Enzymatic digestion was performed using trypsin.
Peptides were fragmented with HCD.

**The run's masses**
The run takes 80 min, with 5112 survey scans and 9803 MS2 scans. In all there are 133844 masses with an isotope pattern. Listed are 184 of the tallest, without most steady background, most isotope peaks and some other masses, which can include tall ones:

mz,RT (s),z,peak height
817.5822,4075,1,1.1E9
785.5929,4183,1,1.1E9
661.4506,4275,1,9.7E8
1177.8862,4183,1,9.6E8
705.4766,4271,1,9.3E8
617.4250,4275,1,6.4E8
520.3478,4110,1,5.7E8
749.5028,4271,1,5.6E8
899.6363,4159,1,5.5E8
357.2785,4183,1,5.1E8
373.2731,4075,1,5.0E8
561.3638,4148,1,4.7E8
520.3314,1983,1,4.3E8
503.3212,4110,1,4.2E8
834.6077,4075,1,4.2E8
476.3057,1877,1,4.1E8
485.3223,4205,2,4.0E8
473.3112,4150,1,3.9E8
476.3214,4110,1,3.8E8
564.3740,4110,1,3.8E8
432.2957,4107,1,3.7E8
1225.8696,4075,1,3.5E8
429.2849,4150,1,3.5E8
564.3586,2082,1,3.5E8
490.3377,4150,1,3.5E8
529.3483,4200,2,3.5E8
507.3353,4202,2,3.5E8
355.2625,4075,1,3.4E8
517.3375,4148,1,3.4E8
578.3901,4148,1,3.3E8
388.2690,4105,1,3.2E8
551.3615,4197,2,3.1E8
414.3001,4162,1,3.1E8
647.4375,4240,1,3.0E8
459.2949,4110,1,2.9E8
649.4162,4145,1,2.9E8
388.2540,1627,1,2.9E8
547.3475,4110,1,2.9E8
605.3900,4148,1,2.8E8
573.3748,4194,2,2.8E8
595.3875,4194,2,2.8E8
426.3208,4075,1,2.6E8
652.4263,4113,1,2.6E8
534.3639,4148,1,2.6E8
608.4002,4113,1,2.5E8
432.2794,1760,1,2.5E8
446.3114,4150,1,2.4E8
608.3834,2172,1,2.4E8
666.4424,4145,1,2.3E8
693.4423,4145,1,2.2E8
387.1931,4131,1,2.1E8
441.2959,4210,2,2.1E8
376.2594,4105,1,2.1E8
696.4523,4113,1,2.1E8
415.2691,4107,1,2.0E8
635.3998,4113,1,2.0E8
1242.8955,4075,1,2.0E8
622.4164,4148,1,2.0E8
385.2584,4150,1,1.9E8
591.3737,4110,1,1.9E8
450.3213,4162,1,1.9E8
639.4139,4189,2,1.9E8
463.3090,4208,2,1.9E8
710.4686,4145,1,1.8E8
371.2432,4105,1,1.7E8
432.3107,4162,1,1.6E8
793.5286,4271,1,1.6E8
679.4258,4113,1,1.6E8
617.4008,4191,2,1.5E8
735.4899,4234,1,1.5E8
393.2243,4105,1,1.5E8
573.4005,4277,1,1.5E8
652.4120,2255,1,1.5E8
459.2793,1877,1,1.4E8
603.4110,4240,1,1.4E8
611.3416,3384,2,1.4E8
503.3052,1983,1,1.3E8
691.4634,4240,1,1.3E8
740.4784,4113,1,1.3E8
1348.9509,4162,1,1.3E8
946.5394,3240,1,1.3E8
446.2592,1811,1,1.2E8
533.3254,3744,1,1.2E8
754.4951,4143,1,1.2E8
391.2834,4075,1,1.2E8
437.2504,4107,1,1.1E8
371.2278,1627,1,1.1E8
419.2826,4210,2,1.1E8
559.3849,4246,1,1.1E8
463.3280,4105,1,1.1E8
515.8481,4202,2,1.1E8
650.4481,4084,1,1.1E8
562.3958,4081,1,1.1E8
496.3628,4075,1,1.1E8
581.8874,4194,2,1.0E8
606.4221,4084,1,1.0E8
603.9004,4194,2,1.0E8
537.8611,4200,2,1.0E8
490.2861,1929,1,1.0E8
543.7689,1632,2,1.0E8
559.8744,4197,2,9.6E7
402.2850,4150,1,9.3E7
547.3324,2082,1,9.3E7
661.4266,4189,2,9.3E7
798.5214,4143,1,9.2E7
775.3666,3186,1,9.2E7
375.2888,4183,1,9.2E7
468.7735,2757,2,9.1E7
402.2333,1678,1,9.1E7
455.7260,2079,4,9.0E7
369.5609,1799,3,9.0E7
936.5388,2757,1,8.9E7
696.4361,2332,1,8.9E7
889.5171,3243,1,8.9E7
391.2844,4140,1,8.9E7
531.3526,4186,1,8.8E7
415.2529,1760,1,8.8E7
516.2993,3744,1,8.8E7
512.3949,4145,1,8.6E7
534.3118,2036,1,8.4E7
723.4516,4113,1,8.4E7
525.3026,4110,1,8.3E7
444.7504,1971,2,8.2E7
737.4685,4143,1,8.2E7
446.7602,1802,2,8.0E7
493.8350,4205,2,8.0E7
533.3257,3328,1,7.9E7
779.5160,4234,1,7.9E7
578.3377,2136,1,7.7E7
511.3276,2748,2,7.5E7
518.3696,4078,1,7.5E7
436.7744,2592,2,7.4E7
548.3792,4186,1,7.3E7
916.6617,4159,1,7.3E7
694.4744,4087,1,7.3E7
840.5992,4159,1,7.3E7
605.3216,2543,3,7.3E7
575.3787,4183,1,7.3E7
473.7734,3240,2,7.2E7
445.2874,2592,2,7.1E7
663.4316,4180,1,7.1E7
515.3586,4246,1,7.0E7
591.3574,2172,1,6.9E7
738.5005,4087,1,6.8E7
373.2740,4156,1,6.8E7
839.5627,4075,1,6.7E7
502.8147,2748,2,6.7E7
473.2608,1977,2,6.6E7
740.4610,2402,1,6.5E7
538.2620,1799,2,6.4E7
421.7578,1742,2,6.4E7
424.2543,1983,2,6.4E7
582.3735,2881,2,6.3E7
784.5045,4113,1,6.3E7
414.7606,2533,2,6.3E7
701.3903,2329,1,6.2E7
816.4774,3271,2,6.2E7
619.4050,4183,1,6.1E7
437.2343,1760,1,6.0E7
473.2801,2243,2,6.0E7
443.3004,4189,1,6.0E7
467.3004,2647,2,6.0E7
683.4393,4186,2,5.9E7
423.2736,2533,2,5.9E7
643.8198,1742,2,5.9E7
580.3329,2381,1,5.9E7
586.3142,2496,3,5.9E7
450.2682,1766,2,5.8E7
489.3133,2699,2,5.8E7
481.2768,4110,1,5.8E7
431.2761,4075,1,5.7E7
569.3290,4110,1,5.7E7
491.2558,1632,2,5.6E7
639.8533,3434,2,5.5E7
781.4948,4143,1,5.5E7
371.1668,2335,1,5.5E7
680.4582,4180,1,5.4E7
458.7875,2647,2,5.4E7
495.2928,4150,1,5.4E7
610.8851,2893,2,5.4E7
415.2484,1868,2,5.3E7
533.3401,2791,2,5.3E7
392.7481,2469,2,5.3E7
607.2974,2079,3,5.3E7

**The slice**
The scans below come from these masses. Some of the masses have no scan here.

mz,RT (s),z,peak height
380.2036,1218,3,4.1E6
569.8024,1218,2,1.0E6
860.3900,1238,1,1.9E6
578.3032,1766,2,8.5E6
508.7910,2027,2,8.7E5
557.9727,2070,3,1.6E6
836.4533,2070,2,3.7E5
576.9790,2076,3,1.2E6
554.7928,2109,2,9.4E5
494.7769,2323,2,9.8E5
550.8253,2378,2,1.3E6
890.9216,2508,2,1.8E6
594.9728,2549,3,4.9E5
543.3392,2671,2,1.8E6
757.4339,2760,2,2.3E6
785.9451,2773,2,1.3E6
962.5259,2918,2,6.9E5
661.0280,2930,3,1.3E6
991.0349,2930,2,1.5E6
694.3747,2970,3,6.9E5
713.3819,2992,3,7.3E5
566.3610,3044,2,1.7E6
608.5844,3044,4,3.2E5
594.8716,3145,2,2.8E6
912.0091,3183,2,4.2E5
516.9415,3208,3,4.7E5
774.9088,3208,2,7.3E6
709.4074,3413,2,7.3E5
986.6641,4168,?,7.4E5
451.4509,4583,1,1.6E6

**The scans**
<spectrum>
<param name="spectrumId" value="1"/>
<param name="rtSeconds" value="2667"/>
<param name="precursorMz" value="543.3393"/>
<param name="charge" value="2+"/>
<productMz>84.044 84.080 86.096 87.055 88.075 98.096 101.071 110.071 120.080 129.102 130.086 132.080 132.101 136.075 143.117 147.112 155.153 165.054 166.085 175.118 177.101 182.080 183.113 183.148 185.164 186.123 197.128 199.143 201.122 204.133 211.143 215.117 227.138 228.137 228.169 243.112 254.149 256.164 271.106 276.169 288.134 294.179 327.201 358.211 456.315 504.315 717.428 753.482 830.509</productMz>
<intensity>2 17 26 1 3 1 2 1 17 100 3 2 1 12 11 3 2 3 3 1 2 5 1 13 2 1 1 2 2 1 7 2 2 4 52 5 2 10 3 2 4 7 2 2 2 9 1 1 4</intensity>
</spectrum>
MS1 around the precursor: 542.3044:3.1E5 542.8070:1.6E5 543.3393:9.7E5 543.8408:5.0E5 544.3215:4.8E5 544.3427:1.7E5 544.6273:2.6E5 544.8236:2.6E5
Candidate sequences:
- (+57.02)-VVINVPIFK (70%)
- other (30%)
Identified fragments: 84.080 (Imm-K-NH3), 86.096 (Imm-L/I), 87.055 (Imm-N), 120.080 (Imm-F), 129.102 (a1+), 130.086 (y1-NH3+), 147.112 (y1+), 183.148 (internal-PI-CO), 197.128 (internal-VP), 211.143 (internal-PI), 228.169 (a2+), 256.164 (b2+), 276.169 (y2-H2O+), 294.179 (y2+), 327.201 (internal-VIN), 358.211 (internal-PIF), 504.315 (y4+), 717.428 (y6+), 830.509 (y7+)

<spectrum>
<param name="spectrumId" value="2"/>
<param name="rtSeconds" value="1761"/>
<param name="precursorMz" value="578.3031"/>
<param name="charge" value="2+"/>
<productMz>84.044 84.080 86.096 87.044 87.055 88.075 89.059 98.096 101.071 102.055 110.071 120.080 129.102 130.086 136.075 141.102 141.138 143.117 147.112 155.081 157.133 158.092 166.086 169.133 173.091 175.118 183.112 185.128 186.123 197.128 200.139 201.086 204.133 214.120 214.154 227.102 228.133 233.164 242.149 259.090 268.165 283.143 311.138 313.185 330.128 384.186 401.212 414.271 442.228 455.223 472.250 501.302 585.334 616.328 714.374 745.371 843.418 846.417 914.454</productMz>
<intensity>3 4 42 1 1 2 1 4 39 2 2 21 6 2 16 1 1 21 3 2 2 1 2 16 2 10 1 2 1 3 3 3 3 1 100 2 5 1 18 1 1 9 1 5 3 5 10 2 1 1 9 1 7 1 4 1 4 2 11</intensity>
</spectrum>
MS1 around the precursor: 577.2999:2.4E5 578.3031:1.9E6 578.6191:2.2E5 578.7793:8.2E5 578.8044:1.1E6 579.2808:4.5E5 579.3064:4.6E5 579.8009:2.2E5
Candidate sequences:
- (+57.02)-AIAEELAPER (75%)
- other (25%)
Identified fragments: 84.044 (Imm-E-H2O), 86.096 (Imm-L/I), 101.071 (a1+), 102.055 (Imm-E), 157.133 (internal-IA-CO), 158.092 (y1-NH3+), 173.091 (internal-AE-CO), 175.118 (y1+), 185.128 (internal-IA), 201.086 (internal-AE), 214.154 (a2+), 227.102 (internal-PE), 242.149 (b2+), 259.090 (internal-EE), 313.185 (b3+), 330.128 (internal-AEE), 384.186 (y3-NH3+), 401.212 (y3+), 442.228 (b4+), 455.223 (y4-NH3+), 472.250 (y4+), 585.334 (y5+), 714.374 (y6+), 843.418 (y7+), 914.454 (y8+)

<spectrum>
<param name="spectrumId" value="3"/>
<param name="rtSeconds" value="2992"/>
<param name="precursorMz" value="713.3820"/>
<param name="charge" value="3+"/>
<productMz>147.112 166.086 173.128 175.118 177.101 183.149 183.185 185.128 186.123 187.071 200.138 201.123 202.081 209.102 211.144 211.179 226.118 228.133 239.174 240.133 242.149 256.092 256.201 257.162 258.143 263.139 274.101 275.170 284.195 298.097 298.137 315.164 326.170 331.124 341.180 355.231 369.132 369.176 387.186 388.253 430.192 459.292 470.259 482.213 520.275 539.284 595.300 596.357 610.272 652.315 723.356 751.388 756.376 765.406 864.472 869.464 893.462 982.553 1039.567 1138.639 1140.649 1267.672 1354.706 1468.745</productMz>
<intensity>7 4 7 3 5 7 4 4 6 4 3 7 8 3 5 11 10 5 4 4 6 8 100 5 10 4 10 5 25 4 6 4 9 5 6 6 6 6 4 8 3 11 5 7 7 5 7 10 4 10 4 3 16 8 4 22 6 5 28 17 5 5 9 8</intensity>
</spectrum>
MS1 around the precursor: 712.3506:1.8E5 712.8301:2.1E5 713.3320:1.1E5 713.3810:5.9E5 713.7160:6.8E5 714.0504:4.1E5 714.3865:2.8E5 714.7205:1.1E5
Candidate sequences:
- (+57.02)-ILADSINSEVGILC(+57.02)HALQK (70%)
- other (30%)
Identified fragments: 147.112 (y1+), 173.128 (internal-SI-CO), 185.128 (internal-LA), 187.071 (internal-AD), 200.138 (internal-IN-CO), 201.123 (internal-SI), 202.081 (internal-NS), 209.102 (internal-HA), 228.133 (internal-IN), 242.149 (internal-LQ), 256.092 (internal-ADS-H2O), 256.201 (a2+), 257.162 (y2-H2O+), 258.143 (y2-NH3+), 274.101 (internal-ADS), 275.170 (y2+), 284.195 (b2+), 298.097 (internal-C(+57.02)H), 315.164 (internal-SIN), 331.124 (internal-NSE), 355.231 (b3+), 369.132 (internal-C(+57.02)HA), 387.186 (internal-LADS), 388.253 (y3+), 430.192 (internal-DSIN), 459.292 (y4+), 470.259 (b4+), 482.213 (internal-LC(+57.02)HA), 539.284 (b5-H2O+), 595.300 (y16+++), 596.357 (y5+), 756.376 (y6+), 869.464 (y7+), 982.553 (y8+), 1039.567 (y9+), 1138.639 (y10+), 1267.672 (y11+), 1354.706 (y12+), 1468.745 (y13+)

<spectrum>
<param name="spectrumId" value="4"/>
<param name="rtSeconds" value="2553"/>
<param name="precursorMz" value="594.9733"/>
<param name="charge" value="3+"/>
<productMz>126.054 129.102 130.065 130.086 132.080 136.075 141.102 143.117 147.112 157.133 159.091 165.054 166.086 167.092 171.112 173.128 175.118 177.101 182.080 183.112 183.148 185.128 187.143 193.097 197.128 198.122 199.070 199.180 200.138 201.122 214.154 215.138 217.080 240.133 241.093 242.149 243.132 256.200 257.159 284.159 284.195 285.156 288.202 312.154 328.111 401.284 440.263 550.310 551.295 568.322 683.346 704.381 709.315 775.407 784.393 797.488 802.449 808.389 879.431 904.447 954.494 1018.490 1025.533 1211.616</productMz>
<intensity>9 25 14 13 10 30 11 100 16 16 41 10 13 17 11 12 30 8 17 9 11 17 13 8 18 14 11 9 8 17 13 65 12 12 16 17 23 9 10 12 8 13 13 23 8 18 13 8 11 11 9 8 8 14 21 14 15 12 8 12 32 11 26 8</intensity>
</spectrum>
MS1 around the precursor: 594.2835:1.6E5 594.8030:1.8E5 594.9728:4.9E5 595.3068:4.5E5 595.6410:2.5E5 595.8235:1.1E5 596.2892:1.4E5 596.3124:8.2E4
Candidate sequences:
- LEDTLWAGLTDQH(+57.02)VK (75%)
- other (25%)
Identified fragments: 129.102 (y1-H2O+), 130.086 (y1-NH3+), 147.112 (y1+), 159.091 (Imm-W), 215.138 (a2+), 242.149 (internal-AGL), 243.132 (b2+), 440.263 (y3+), 550.310 (y4-H2O+), 551.295 (y4-NH3+), 568.322 (y4+), 683.346 (y5+), 704.381 (y12-H2O++), 784.393 (y6+), 954.494 (y8+), 1025.533 (y9+), 1211.616 (y10+)

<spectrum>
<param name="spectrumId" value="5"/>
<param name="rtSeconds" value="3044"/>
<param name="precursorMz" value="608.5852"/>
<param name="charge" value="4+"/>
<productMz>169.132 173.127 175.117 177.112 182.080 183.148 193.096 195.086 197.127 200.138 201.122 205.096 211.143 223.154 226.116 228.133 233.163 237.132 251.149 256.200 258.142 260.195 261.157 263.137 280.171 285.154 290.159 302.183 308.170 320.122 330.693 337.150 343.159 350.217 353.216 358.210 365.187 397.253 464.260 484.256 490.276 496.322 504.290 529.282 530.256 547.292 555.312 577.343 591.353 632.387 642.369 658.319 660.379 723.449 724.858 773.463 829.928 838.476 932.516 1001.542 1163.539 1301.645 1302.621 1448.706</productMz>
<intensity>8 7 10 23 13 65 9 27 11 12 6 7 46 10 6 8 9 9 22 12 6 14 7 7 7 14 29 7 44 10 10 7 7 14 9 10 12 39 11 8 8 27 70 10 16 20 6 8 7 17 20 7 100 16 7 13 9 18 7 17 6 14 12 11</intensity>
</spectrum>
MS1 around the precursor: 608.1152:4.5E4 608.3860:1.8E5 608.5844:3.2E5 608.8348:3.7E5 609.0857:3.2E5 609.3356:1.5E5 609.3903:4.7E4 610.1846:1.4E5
Candidate sequences:
- HGIPVVGIPLFGDQYDNIVHLK (99%)
Identified fragments: 169.132 (internal-PV-CO), 183.148 (internal-IP-CO), 195.086 (b2+), 197.127 (internal-PV), 200.138 (internal-NI-CO), 205.096 (internal-FG), 211.143 (internal-IP), 223.154 (internal-HL-CO), 228.133 (internal-NI), 233.163 (internal-LF-CO), 237.132 (internal-VH), 251.149 (internal-HL), 260.195 (y2+), 261.157 (internal-LF), 290.159 (b3-H2O+), 302.183 (b6++), 308.170 (b3+), 320.122 (internal-FGD), 330.693 (b7++), 343.159 (internal-DNI), 350.217 (internal-IVH), 353.216 (internal-PVVG), 358.210 (internal-PLF), 397.253 (y3+), 464.260 (internal-NIVH), 496.322 (y4+), 504.290 (b5+), 530.256 (internal-PLFGD), 632.387 (a7+), 642.369 (b7-H2O+), 658.319 (internal-PLFGDQ), 660.379 (b7+), 723.449 (y6+), 724.858 (y12++), 773.463 (b8+), 829.928 (y14++), 838.476 (y7+), 1001.542 (y8+), 1301.645 (y11+), 1448.706 (y12+)

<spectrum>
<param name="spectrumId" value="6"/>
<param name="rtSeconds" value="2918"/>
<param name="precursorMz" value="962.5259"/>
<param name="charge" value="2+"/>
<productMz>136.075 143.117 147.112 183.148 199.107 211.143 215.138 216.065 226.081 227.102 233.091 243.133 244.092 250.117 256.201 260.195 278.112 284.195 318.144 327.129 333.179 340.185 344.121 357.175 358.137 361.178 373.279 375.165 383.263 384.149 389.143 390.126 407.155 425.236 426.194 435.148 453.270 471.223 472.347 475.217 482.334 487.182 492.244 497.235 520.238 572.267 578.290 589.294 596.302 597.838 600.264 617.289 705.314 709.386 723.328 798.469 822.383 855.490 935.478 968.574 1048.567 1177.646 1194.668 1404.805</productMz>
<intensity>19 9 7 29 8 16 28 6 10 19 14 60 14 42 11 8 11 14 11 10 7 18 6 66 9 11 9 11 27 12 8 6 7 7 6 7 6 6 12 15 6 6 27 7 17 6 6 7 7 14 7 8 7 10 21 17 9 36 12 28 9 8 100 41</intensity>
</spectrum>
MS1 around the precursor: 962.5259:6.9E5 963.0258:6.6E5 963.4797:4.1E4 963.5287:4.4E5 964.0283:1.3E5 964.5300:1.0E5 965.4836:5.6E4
Candidate sequences:
- LENYPIPELGPNDVLLK (99%)
Identified fragments: 136.075 (Imm-Y), 147.112 (y1+), 183.148 (internal-PI-CO), 199.107 (internal-PE-CO), 211.143 (internal-PI), 215.138 (a2+), 226.081 (internal-EN-H2O), 227.102 (internal-PE), 243.133 (b2+), 244.092 (internal-EN), 250.117 (internal-NY-CO), 260.195 (y2+), 278.112 (internal-NY), 327.129 (internal-PND), 340.185 (internal-IPE), 357.175 (b3+), 373.279 (y3+), 375.165 (internal-NYP), 384.149 (internal-GPND), 389.143 (internal-ENY-H2O), 407.155 (internal-ENY), 426.194 (internal-PNDV), 453.270 (internal-IPEL), 472.347 (y4+), 492.244 (a4+), 520.238 (b4+), 589.294 (a5+), 597.838 (y11++), 600.264 (b5-NH3+), 617.289 (b5+), 798.469 (y7+), 855.490 (y8+), 968.574 (y9+), 1177.646 (y11-NH3+), 1194.668 (y11+), 1404.805 (y13+)

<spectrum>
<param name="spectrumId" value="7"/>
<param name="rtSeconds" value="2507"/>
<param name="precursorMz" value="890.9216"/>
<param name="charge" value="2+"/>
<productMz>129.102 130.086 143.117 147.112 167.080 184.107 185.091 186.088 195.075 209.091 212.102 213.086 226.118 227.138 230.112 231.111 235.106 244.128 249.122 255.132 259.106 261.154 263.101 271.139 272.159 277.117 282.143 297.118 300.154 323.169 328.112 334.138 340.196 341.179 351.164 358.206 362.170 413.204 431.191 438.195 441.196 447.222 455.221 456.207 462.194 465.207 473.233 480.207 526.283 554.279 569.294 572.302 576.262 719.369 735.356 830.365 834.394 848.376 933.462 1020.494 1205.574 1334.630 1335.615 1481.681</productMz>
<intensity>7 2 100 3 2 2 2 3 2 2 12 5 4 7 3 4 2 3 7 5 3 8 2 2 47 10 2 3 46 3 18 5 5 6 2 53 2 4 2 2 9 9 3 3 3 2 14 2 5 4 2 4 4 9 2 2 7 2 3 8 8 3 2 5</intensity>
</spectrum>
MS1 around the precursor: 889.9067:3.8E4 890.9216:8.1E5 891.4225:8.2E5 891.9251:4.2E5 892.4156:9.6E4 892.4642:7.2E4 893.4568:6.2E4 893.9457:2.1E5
Candidate sequences:
- (+57.02)-IEFEGQSVDFVDPNK (70%)
- other (30%)
Identified fragments: 129.102 (y1-H2O+), 130.086 (y1-NH3+), 143.117 (a1+), 147.112 (y1+), 184.107 (internal-PN-CO), 185.091 (internal-DP-CO), 186.088 (internal-GQ), 212.102 (internal-PN), 213.086 (internal-DP), 235.106 (internal-DF-CO), 244.128 (y2-NH3+), 249.122 (internal-EF-CO), 259.106 (internal-EF-H2O), 261.154 (y2+), 263.101 (internal-DF), 272.159 (a2+), 277.117 (internal-EF), 282.143 (b2-H2O+), 300.154 (b2+), 334.138 (internal-FEG), 340.196 (y3-H2O+), 341.179 (y3-NH3+), 358.206 (y3+), 362.170 (internal-VDF), 447.222 (b3+), 455.221 (y4-H2O+), 456.207 (y4-NH3+), 462.194 (internal-FEGQ), 473.233 (y4+), 572.302 (y5+), 576.262 (b4+), 719.369 (y6+), 830.365 (b7-H2O+), 834.394 (y7+), 848.376 (b7+), 933.462 (y8+), 1020.494 (y9+), 1205.574 (y11+), 1481.681 (y13+)

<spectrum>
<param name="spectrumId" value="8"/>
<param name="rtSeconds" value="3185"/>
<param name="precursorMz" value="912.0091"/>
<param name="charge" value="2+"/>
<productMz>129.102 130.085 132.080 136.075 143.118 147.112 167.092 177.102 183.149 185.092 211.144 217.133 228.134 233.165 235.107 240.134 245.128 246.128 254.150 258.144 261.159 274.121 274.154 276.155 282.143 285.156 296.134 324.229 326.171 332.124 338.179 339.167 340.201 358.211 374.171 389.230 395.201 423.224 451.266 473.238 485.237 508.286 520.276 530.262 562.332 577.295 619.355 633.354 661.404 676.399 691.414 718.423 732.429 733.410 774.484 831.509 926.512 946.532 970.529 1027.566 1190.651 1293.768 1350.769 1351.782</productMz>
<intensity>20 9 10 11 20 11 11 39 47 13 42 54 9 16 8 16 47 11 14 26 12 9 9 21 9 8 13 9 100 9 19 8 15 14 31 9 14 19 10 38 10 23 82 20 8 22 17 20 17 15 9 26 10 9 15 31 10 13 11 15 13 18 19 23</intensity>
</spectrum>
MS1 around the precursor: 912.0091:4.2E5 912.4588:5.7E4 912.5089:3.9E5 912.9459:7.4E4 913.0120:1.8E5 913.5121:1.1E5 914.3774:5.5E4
Candidate sequences:
- FPLDPLITH(+57.02)VLPFEK (75%)
- other (25%)
Identified fragments: 129.102 (y1-H2O+), 130.085 (y1-NH3+), 147.112 (y1+), 217.133 (a2+), 245.128 (b2+), 258.144 (y2-H2O+), 276.155 (y2+), 324.229 (internal-PLI), 326.171 (internal-PLD), 340.201 (b3-H2O+), 358.211 (b3+), 374.171 (internal-PFE), 395.201 (internal-TH(+57.02)V), 423.224 (y3+), 473.238 (b4+), 508.286 (internal-ITH(+57.02)V), 520.276 (y4+), 619.355 (internal-PLITH(+57.02)), 633.354 (y5+), 718.423 (internal-PLITH(+57.02)V), 732.429 (y6+), 733.410 (y12++), 926.512 (y7+), 1027.566 (y8+), 1190.651 (b10+), 1350.769 (y11+), 1351.782 (y11+ 13C)

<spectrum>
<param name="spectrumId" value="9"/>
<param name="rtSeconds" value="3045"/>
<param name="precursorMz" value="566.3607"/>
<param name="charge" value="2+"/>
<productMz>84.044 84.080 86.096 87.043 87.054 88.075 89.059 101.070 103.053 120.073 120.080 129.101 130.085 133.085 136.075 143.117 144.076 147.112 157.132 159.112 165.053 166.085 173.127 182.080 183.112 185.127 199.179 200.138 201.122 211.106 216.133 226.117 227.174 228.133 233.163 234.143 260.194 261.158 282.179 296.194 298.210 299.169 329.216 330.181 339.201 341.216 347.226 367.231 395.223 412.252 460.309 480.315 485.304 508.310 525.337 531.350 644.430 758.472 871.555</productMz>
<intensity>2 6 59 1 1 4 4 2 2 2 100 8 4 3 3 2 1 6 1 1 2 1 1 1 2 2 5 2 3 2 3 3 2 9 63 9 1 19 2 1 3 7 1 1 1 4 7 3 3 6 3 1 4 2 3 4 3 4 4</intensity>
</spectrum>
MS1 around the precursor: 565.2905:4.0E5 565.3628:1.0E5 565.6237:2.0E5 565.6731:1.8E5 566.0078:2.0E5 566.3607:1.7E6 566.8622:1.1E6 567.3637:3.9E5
Candidate sequences:
- FLLNLAIISK (99%)
Identified fragments: 84.080 (Imm-K-NH3), 86.096 (Imm-L/I), 87.054 (Imm-N), 120.080 (Imm-F), 129.101 (y1-H2O+), 130.085 (y1-NH3+), 147.112 (y1+), 157.132 (internal-LA-CO), 173.127 (internal-IS-CO), 183.112 (internal-IS-H2O), 185.127 (internal-LA), 199.179 (internal-LL-CO), 200.138 (internal-LN-CO), 201.122 (internal-IS), 216.133 (y2-H2O+), 227.174 (internal-LL), 228.133 (internal-LN), 233.163 (a2+), 234.143 (y2+), 261.158 (b2+), 298.210 (internal-LAI), 299.169 (internal-NLA), 329.216 (y3-H2O+), 341.216 (internal-LLN), 347.226 (y3+), 412.252 (internal-LNLA), 460.309 (y4+), 531.350 (y5+), 644.430 (y6+), 758.472 (y7+), 871.555 (y8+)

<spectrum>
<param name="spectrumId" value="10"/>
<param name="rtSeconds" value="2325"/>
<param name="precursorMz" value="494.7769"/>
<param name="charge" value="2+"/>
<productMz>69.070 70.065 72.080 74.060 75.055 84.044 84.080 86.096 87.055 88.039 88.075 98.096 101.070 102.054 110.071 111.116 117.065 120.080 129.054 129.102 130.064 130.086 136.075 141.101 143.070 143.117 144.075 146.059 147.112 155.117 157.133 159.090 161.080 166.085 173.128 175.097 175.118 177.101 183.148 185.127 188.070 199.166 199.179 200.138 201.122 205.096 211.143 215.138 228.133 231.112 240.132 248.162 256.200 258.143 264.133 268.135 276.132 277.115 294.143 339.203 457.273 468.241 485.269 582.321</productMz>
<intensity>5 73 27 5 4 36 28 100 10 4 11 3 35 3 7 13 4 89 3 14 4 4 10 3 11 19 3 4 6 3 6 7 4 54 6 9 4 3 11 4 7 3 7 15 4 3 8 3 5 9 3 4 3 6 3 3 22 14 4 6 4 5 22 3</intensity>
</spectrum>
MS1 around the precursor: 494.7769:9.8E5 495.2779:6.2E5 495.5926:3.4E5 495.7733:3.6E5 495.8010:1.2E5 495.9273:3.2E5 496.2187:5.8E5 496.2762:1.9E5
Candidate sequences:
- KENIPLQF (98%)
Identified fragments: 70.065 (Imm-P), 84.044 (Imm-E-H2O), 84.080 (Imm-K-NH3), 86.096 (Imm-L/I), 87.055 (Imm-N), 101.070 (Imm-Q), 102.054 (Imm-E), 120.080 (Imm-F), 166.085 (y1+), 183.148 (internal-IP-CO), 200.138 (internal-NI-CO), 211.143 (internal-IP), 228.133 (internal-NI), 240.132 (b2-H2O+), 258.143 (b2+), 276.132 (y2-H2O+), 277.115 (y2-NH3+), 294.143 (y2+), 339.203 (b6-H2O++), 457.273 (a4+), 468.241 (b4-NH3+), 485.269 (b4+), 582.321 (b5+)

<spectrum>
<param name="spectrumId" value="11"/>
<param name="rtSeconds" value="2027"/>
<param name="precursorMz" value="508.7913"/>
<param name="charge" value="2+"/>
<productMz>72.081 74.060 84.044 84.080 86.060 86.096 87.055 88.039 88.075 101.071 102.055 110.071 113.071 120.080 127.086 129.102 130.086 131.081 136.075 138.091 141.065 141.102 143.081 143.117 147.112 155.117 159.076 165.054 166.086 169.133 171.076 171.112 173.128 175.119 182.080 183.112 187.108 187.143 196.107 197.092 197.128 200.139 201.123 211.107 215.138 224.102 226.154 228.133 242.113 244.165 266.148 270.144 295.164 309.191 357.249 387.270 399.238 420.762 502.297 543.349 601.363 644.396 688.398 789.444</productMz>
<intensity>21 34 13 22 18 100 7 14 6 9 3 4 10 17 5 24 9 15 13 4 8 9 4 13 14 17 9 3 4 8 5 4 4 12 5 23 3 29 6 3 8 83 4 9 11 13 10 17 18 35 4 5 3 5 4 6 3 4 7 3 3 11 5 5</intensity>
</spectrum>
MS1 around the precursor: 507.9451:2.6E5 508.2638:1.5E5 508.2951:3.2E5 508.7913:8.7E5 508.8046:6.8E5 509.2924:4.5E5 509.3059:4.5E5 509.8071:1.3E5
Candidate sequences:
- NLTSVDLVR (90%)
Identified fragments: 72.081 (Imm-V), 74.060 (Imm-T), 86.096 (Imm-L/I), 87.055 (a1+), 88.039 (Imm-D), 175.119 (y1+), 200.139 (a2+), 211.107 (b2-NH3+), 228.133 (b2+), 387.270 (y3+), 502.297 (y4+), 601.363 (y5+), 688.398 (y6+), 789.444 (y7+)

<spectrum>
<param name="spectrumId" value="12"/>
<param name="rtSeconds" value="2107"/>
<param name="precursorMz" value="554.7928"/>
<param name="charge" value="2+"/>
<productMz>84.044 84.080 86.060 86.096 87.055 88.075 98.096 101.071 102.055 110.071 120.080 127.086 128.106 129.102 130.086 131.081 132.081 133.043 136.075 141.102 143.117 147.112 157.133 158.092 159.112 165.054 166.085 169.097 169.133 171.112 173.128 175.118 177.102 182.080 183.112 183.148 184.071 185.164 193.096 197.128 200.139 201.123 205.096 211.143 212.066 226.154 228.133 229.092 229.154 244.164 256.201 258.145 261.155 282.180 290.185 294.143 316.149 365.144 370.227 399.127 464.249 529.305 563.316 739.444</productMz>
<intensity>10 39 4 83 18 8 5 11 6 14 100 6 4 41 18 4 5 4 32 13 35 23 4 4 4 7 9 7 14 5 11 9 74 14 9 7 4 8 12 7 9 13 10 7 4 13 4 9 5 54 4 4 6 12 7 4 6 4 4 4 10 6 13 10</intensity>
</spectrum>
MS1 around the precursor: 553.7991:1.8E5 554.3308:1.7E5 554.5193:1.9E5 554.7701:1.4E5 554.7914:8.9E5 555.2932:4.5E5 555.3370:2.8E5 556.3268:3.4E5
Candidate sequences:
- GFNNIVGYPK (98%)
Identified fragments: 84.080 (Imm-K-NH3), 86.096 (Imm-L/I), 87.055 (Imm-N), 120.080 (Imm-F), 129.102 (y1-H2O+), 130.086 (y1-NH3+), 136.075 (Imm-Y), 147.112 (y1+), 177.102 (a2+), 200.139 (internal-NI-CO), 205.096 (b2+), 226.154 (y2-H2O+), 228.133 (internal-NI), 229.092 (internal-NN), 244.164 (y2+), 464.249 (y4+), 563.316 (y5+)

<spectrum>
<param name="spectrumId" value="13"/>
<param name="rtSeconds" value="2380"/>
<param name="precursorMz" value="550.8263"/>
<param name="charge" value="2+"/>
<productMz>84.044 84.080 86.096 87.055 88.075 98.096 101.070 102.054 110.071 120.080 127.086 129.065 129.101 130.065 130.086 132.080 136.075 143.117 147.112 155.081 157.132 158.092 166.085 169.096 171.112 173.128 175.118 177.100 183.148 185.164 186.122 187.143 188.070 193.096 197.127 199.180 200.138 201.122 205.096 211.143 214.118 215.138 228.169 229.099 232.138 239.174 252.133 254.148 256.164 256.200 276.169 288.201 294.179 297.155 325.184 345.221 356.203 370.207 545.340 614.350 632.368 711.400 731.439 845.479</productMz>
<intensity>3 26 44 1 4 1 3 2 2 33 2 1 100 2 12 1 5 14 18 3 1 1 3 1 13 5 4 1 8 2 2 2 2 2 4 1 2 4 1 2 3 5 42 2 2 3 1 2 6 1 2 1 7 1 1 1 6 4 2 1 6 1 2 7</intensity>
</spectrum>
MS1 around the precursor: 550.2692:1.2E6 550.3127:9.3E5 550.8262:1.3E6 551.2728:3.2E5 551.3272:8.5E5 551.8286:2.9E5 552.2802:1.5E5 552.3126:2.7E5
Candidate sequences:
- (+57.02)-VVNVSSILGR (75%)
- other (25%)
Identified fragments: 86.096 (Imm-L/I), 87.055 (Imm-N), 129.101 (a1+), 143.117 (internal-LG-CO), 158.092 (y1-NH3+), 171.112 (internal-LG), 173.128 (internal-SI-CO), 175.118 (y1+), 186.122 (internal-VN-CO), 201.122 (internal-SI), 214.118 (internal-VN), 228.169 (a2+), 232.138 (y2+), 256.164 (b2+), 345.221 (y3+), 370.207 (b3+), 545.340 (y5+), 632.368 (y6+), 731.439 (y7+), 845.479 (y8+)

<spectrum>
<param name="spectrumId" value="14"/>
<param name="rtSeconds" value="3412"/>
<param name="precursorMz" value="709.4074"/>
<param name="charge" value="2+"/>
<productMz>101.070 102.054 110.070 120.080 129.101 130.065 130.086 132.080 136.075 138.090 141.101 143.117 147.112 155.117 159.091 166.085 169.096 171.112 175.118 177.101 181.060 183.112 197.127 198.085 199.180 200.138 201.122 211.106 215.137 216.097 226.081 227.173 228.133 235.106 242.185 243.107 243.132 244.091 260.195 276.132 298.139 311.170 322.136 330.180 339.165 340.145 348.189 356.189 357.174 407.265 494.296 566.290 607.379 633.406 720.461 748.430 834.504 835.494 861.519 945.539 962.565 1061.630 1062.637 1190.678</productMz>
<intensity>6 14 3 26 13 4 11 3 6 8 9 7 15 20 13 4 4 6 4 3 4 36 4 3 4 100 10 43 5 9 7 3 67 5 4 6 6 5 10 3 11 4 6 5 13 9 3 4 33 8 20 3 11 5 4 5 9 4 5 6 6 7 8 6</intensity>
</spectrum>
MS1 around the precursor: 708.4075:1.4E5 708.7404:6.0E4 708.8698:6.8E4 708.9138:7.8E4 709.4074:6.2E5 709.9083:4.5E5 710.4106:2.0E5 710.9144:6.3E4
Candidate sequences:
- NLEVQNILSFLK (99%)
Identified fragments: 101.070 (Imm-Q), 102.054 (Imm-E), 120.080 (Imm-F), 129.101 (y1-H2O+), 130.086 (y1-NH3+), 147.112 (y1+), 183.112 (internal-LS-H2O), 199.180 (internal-IL-CO), 200.138 (a2+), 201.122 (internal-LS), 211.106 (b2-NH3+), 215.137 (internal-LE-CO), 227.173 (internal-IL), 228.133 (b2+), 235.106 (internal-SF), 242.185 (y2-H2O+), 243.107 (internal-QN), 243.132 (internal-LE), 260.195 (y2+), 330.180 (internal-LSF-H2O), 339.165 (b3-H2O+), 340.145 (b3-NH3+), 348.189 (internal-LSF), 356.189 (internal-QNI), 357.174 (b3+), 407.265 (y3+), 494.296 (y4+), 566.290 (b5-H2O+), 607.379 (y5+), 720.461 (y6+), 834.504 (y7+), 945.539 (y8-NH3+), 962.565 (y8+), 1061.630 (y9+), 1062.637 (y9+ 13C), 1190.678 (y10+)

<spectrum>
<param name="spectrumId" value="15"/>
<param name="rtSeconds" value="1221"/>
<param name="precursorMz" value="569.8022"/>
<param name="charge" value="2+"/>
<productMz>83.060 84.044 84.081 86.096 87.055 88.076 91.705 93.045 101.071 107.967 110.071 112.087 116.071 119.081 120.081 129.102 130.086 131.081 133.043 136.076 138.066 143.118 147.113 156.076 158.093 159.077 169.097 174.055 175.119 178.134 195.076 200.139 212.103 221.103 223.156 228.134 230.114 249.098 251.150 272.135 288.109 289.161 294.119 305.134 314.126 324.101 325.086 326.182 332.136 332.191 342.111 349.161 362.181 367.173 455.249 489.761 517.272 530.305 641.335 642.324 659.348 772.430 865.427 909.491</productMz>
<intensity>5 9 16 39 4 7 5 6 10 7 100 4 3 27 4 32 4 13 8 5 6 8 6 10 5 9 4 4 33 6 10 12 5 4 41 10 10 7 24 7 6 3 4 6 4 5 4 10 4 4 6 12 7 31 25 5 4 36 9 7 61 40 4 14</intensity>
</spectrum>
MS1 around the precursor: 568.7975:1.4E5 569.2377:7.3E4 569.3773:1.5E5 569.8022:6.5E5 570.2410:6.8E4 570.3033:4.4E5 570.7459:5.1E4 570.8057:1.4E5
Candidate sequences:
- TQHIEGAINR (99%)
Identified fragments: 84.044 (Imm-E-H2O), 86.096 (Imm-L/I), 87.055 (Imm-N), 101.071 (Imm-Q), 110.071 (Imm-H), 112.087 (Imm-R-NH3), 158.093 (y1-NH3+), 175.119 (y1+), 200.139 (internal-IN-CO), 212.103 (b2-H2O+), 223.156 (internal-HI-CO), 228.134 (internal-IN), 230.114 (b2+), 251.150 (internal-HI), 272.135 (y2-NH3+), 289.161 (y2+), 349.161 (b3-H2O+), 367.173 (b3+), 455.249 (y8++), 530.305 (y5+), 641.335 (y6-H2O+), 642.324 (y6-NH3+), 659.348 (y6+), 772.430 (y7+), 909.491 (y8+)

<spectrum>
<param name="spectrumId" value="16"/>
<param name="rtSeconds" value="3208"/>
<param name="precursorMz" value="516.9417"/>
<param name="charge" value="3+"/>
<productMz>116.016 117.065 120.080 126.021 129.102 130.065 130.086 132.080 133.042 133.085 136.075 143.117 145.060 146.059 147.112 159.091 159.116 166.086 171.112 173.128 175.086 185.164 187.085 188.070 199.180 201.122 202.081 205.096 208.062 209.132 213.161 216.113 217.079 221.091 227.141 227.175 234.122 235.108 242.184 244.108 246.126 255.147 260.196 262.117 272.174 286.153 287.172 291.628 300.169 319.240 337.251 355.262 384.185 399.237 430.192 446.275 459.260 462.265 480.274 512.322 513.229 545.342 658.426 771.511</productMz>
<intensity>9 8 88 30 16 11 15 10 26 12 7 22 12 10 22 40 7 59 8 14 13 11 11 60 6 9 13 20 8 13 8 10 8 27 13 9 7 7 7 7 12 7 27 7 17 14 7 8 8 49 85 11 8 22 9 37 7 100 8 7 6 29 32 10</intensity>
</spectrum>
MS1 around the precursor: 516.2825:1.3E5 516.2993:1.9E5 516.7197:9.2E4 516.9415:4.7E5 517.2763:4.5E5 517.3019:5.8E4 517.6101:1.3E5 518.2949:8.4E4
Candidate sequences:
- SGGLDTSC(+57.02)ILVWLK (99%)
Identified fragments: 117.065 (a2+), 129.102 (y1-H2O+), 130.086 (y1-NH3+), 133.042 (Imm-C(cam)), 145.060 (b2+), 147.112 (y1+), 159.091 (Imm-W), 202.081 (b3+), 242.184 (y2-H2O+), 260.196 (y2+), 399.237 (internal-LVW), 430.192 (b5+), 446.275 (y3+), 512.322 (internal-ILVW), 513.229 (b6-H2O+), 545.342 (y4+), 658.426 (y5+), 771.511 (y6+)

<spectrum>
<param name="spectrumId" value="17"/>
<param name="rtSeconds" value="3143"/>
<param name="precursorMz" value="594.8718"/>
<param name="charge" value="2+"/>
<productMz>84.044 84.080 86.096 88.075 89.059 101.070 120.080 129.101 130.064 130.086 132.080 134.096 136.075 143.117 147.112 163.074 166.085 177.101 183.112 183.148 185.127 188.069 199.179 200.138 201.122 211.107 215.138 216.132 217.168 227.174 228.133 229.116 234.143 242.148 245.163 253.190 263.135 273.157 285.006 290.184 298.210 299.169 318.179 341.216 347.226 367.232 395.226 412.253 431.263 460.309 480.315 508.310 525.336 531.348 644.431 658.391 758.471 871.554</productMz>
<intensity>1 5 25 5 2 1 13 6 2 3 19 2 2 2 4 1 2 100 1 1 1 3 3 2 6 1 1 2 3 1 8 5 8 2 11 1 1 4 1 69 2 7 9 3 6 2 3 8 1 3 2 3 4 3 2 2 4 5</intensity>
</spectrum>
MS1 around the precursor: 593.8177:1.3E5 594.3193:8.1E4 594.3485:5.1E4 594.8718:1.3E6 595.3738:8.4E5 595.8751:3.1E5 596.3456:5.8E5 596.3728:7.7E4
Compared with scan 9, the neutral mass is about 57.02 Da heavier. The peaks in common include that scan's y1+, y2+, y3+, y4+, y5+, y6+, y7+ and y8+. Shifted by that mass: that scan's b2+ to 318.179.
Candidate sequences:
- (+57.02)-FLLNLAIISK (75%)
- other (25%)
Identified fragments: 84.080 (Imm-K-NH3), 86.096 (Imm-L/I), 120.080 (Imm-F), 129.101 (y1-H2O+), 130.086 (y1-NH3+), 147.112 (y1+), 177.101 (a1+), 183.112 (internal-IS-H2O), 185.127 (internal-LA), 199.179 (internal-LL-CO), 200.138 (internal-LN-CO), 201.122 (internal-IS), 216.132 (y2-H2O+), 227.174 (internal-LL), 228.133 (internal-LN), 234.143 (y2+), 290.184 (a2+), 298.210 (internal-LAI), 299.169 (internal-NLA), 318.179 (b2+), 341.216 (internal-LLN), 347.226 (y3+), 412.253 (internal-LNLA), 431.263 (b3+), 460.309 (y4+), 531.348 (y5+), 644.431 (y6+), 658.391 (b5+), 758.471 (y7+), 871.554 (y8+)

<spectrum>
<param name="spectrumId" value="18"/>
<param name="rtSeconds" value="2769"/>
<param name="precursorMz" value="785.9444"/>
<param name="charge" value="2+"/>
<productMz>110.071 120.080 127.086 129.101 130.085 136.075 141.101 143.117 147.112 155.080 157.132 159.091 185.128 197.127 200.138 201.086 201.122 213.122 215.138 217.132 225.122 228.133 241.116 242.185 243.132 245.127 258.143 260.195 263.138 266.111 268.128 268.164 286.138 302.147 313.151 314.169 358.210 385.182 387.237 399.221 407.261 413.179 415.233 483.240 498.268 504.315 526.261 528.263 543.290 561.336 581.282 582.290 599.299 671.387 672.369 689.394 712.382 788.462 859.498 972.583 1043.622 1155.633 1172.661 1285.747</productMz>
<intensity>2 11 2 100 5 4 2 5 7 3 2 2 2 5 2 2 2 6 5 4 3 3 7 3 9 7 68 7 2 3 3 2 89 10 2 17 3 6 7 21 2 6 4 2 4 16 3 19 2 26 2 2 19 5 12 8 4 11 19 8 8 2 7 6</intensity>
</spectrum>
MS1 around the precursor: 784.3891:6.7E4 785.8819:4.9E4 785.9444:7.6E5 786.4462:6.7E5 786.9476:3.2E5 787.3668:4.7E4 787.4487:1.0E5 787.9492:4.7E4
Candidate sequences:
- (+57.02)-VEIEAIAVQGPFIK (70%)
- other (30%)
Identified fragments: 120.080 (Imm-F), 127.086 (internal-GP-CO), 129.101 (a1+), 130.085 (y1-NH3+), 147.112 (y1+), 155.080 (internal-GP), 157.132 (internal-AI-CO), 185.128 (internal-AI), 200.138 (internal-VQ-CO), 201.086 (internal-EA), 215.138 (internal-EI-CO), 217.132 (internal-PF-CO), 225.122 (internal-EI-H2O), 228.133 (internal-VQ), 242.185 (y2-H2O+), 243.132 (internal-EI), 245.127 (internal-PF), 258.143 (a2+), 260.195 (y2+), 268.128 (b2-H2O+), 286.138 (b2+), 302.147 (internal-GPF), 314.169 (internal-IEA), 358.210 (internal-PFI), 399.221 (b3+), 407.261 (y3+), 415.233 (internal-GPFI), 504.315 (y4+), 528.263 (b4+), 561.336 (y5+), 599.299 (b5+), 672.369 (y6-NH3+), 689.394 (y6+), 712.382 (b6+), 788.462 (y7+), 859.498 (y8+), 972.583 (y9+), 1043.622 (y10+), 1155.633 (y11-NH3+), 1172.661 (y11+), 1285.747 (y12+)

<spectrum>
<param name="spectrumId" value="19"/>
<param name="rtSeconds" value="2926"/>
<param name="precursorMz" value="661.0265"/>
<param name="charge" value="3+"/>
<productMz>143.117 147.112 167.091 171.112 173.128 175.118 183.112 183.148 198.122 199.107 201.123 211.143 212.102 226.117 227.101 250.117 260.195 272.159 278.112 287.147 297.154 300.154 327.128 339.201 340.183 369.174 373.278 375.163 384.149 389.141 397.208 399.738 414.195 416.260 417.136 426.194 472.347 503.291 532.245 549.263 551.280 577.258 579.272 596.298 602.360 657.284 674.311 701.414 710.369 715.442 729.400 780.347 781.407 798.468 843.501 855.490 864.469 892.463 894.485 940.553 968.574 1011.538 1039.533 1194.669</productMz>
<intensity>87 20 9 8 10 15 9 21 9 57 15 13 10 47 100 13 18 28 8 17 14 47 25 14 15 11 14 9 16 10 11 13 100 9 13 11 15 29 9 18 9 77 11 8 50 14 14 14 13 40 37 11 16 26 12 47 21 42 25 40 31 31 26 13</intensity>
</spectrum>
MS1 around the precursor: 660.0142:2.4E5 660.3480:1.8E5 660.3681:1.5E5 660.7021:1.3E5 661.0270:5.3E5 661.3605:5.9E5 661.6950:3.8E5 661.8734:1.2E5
Relative to scan 6, the neutral mass is about 57.02 Da heavier. Recurring here: that scan's y1+, y2+, y3+, y4+, y7+, y8+, y9+ and y11+. Shifted by that mass: scan 6's b2+ to 300.154, b3+ to 414.195, b4+ to 577.258, b5+ to 674.311.
Candidate sequences:
- (+57.02)-LENYPIPELGPNDVLLK (90%)
Identified fragments: 143.117 (a1+), 147.112 (y1+), 171.112 (b1+), 260.195 (y2+), 272.159 (a2+), 300.154 (b2+), 327.128 (internal-PND), 340.183 (internal-IPE), 373.278 (y3+), 375.163 (internal-NYP), 384.149 (internal-GPND), 397.208 (internal-PELG), 399.738 (y7++), 414.195 (b3+), 426.194 (internal-PNDV), 472.347 (y4+), 549.263 (a4+), 577.258 (b4+), 657.284 (b5-NH3+), 674.311 (b5+), 701.414 (y6+), 798.468 (y7+), 855.490 (y8+), 968.574 (y9+), 1194.669 (y11+)

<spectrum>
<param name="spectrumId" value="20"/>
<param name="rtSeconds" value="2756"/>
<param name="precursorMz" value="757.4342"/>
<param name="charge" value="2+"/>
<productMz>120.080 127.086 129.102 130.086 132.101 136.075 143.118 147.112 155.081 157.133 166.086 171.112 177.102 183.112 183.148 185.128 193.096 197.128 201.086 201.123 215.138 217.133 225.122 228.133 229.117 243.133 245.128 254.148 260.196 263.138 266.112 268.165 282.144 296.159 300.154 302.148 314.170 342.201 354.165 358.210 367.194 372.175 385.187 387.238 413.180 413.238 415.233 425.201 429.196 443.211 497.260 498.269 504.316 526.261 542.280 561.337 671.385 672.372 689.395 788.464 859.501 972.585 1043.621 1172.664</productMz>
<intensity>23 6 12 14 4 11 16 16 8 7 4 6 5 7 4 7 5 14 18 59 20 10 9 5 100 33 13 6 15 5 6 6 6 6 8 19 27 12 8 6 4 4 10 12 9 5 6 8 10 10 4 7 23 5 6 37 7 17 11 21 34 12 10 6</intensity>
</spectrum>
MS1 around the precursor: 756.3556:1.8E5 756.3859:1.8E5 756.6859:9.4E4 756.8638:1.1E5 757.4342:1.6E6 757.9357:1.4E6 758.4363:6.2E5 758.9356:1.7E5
Candidate sequences:
- VEIEAIAVQGPFIK (99%)
Identified fragments: 120.080 (Imm-F), 127.086 (internal-GP-CO), 129.102 (y1-H2O+), 130.086 (y1-NH3+), 143.118 (internal-AV-CO), 147.112 (y1+), 155.081 (internal-GP), 157.133 (internal-AI-CO), 171.112 (internal-AV), 185.128 (internal-AI), 201.086 (internal-EA), 201.123 (a2+), 215.138 (internal-EI-CO), 217.133 (internal-PF-CO), 225.122 (internal-EI-H2O), 228.133 (internal-VQ), 229.117 (b2+), 243.133 (internal-EI), 245.128 (internal-PF), 260.196 (y2+), 296.159 (internal-IEA-H2O), 302.148 (internal-GPF), 314.170 (internal-IEA), 342.201 (b3+), 354.165 (internal-EIE-H2O), 358.210 (internal-PFI), 372.175 (internal-EIE), 415.233 (internal-GPFI), 443.211 (internal-EIEA), 504.316 (y4+), 542.280 (b5+), 561.337 (y5+), 672.372 (y6-NH3+), 689.395 (y6+), 788.464 (y7+), 859.501 (y8+), 972.585 (y9+), 1043.621 (y10+), 1172.664 (y11+)

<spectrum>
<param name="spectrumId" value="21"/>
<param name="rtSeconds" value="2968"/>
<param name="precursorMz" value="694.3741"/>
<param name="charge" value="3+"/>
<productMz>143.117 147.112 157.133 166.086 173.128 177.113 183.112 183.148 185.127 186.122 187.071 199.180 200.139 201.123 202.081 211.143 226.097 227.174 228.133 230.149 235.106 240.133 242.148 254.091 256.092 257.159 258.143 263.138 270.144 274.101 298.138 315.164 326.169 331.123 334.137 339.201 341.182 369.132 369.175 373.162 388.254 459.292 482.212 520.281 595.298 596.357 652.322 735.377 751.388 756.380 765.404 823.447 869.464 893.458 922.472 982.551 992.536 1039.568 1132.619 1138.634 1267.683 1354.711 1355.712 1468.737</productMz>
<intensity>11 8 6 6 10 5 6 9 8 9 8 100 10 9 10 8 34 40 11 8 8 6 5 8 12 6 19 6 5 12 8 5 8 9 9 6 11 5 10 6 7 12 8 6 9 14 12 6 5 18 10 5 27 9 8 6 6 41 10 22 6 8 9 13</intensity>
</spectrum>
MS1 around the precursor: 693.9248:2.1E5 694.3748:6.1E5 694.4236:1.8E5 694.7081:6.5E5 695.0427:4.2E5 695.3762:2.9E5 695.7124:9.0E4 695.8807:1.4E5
Candidate sequences:
- ILADSINSEVGILC(+57.02)HALQK (99%)
Identified fragments: 147.112 (y1+), 157.133 (internal-LA-CO), 173.128 (internal-SI-CO), 183.112 (internal-SI-H2O), 185.127 (internal-LA), 187.071 (internal-AD), 199.180 (a2+), 200.139 (internal-IN-CO), 201.123 (internal-SI), 202.081 (internal-NS), 227.174 (b2+), 228.133 (internal-IN), 230.149 (y4++), 242.148 (internal-LQ), 256.092 (internal-ADS-H2O), 257.159 (y2-H2O+), 258.143 (y2-NH3+), 274.101 (internal-ADS), 315.164 (internal-SIN), 331.123 (internal-NSE), 369.132 (internal-C(+57.02)HA), 388.254 (y3+), 459.292 (y4+), 756.380 (y6+), 869.464 (y7+), 982.551 (y8+), 1039.568 (y9+), 1138.634 (y10+), 1267.683 (y11+), 1354.711 (y12+), 1355.712 (y12+ 13C)

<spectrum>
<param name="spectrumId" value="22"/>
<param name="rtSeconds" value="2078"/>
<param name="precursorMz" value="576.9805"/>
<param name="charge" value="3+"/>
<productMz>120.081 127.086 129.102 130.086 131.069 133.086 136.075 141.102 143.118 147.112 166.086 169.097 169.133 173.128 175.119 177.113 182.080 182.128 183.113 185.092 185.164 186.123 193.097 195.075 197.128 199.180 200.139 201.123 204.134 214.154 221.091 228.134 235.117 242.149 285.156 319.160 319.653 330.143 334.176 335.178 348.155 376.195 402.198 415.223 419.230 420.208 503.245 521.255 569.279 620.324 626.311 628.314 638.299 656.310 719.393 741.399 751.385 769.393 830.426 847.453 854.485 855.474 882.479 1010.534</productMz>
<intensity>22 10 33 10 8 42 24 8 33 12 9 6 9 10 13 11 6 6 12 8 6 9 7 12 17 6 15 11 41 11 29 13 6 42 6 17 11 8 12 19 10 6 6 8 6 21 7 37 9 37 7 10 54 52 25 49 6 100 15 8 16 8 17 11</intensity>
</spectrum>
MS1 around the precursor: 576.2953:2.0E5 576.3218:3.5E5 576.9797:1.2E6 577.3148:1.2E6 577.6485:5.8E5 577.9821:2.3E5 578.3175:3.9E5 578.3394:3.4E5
Candidate sequences:
- (+57.02)-RPNSGSLIQVVTTDGK (60%)
- other (40%)
Identified fragments: 129.102 (y1-H2O+), 130.086 (y1-NH3+), 147.112 (y1+), 173.128 (internal-SL-CO), 183.113 (internal-SL-H2O), 186.123 (y2-H2O+), 200.139 (internal-QV-CO), 201.123 (internal-SL), 204.134 (y2+), 214.154 (internal-IQ-CO), 228.134 (internal-QV), 242.149 (internal-IQ), 319.160 (y3+), 319.653 (b6-H2O++), 376.195 (b7-H2O++), 402.198 (y4-H2O+), 415.223 (y8-H2O++), 420.208 (y4+), 503.245 (y5-H2O+), 521.255 (y5+), 569.279 (b5+), 620.324 (y6+), 628.314 (a6+), 638.299 (b6-H2O+), 656.310 (b6+), 719.393 (y7+), 741.399 (a7+), 751.385 (b7-H2O+), 769.393 (b7+), 830.426 (y8-NH3+), 847.453 (y8+), 854.485 (a8+), 882.479 (b8+), 1010.534 (b9+)

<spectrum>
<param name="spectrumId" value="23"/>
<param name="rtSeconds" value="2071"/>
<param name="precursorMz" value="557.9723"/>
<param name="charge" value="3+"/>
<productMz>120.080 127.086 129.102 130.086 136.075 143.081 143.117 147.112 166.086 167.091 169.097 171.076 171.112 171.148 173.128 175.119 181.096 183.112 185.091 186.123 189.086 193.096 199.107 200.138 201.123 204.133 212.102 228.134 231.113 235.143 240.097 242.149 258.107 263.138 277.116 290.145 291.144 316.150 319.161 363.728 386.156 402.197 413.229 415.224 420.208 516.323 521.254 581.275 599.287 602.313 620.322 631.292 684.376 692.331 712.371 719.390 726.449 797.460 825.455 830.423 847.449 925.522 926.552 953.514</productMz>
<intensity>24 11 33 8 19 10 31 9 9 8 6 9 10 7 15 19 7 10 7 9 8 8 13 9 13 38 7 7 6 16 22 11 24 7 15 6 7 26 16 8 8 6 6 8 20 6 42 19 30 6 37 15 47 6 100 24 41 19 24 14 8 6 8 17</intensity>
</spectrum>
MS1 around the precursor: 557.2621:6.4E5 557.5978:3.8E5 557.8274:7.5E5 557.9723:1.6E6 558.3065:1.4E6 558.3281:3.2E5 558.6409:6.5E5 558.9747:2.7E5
Candidate sequences:
- RPNSGSLIQVVTTDGK (99%)
Identified fragments: 129.102 (y1-H2O+), 130.086 (y1-NH3+), 147.112 (y1+), 173.128 (internal-SL-CO), 183.112 (internal-SL-H2O), 186.123 (y2-H2O+), 200.138 (internal-QV-CO), 201.123 (internal-SL), 204.133 (y2+), 212.102 (internal-PN), 228.134 (internal-QV), 242.149 (internal-IQ), 291.144 (b6-H2O++), 319.161 (y3+), 402.197 (y4-H2O+), 413.229 (b8++), 415.224 (y8-H2O++), 420.208 (y4+), 521.254 (y5+), 581.275 (b6-H2O+), 599.287 (b6+), 602.313 (y6-H2O+), 620.322 (y6+), 684.376 (a7+), 712.371 (b7+), 719.390 (y7+), 797.460 (a8+), 825.455 (b8+), 830.423 (y8-NH3+), 847.449 (y8+), 925.522 (a9+), 953.514 (b9+)

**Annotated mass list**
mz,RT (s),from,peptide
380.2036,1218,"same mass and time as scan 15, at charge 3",TQHIEGAINR
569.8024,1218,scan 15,TQHIEGAINR
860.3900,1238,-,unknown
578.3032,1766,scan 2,(+57.02)-AIAEELAPER (uncertain)
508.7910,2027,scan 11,NLTSVDLVR
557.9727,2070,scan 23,RPNSGSLIQVVTTDGK
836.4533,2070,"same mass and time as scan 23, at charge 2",RPNSGSLIQVVTTDGK
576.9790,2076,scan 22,(+57.02)-RPNSGSLIQVVTTDGK (uncertain)
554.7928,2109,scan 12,GFNNIVGYPK
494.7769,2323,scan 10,KENIPLQF
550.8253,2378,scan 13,(+57.02)-VVNVSSILGR (uncertain)
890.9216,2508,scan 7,(+57.02)-IEFEGQSVDFVDPNK (uncertain)
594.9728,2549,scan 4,LEDTLWAGLTDQH(+57.02)VK (uncertain)
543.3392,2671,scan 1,(+57.02)-VVINVPIFK (uncertain)
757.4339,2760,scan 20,VEIEAIAVQGPFIK
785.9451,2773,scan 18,(+57.02)-VEIEAIAVQGPFIK (uncertain)
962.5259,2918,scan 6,LENYPIPELGPNDVLLK
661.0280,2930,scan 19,(+57.02)-LENYPIPELGPNDVLLK
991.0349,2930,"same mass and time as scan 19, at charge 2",(+57.02)-LENYPIPELGPNDVLLK
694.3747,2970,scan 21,ILADSINSEVGILC(+57.02)HALQK
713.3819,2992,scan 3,(+57.02)-ILADSINSEVGILC(+57.02)HALQK (uncertain)
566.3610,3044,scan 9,FLLNLAIISK
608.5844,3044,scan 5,HGIPVVGIPLFGDQYDNIVHLK
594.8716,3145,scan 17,(+57.02)-FLLNLAIISK (uncertain)
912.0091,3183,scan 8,FPLDPLITH(+57.02)VLPFEK (uncertain)
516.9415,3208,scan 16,SGGLDTSC(+57.02)ILVWLK
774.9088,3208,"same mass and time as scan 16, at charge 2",SGGLDTSC(+57.02)ILVWLK
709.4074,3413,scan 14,NLEVQNILSFLK
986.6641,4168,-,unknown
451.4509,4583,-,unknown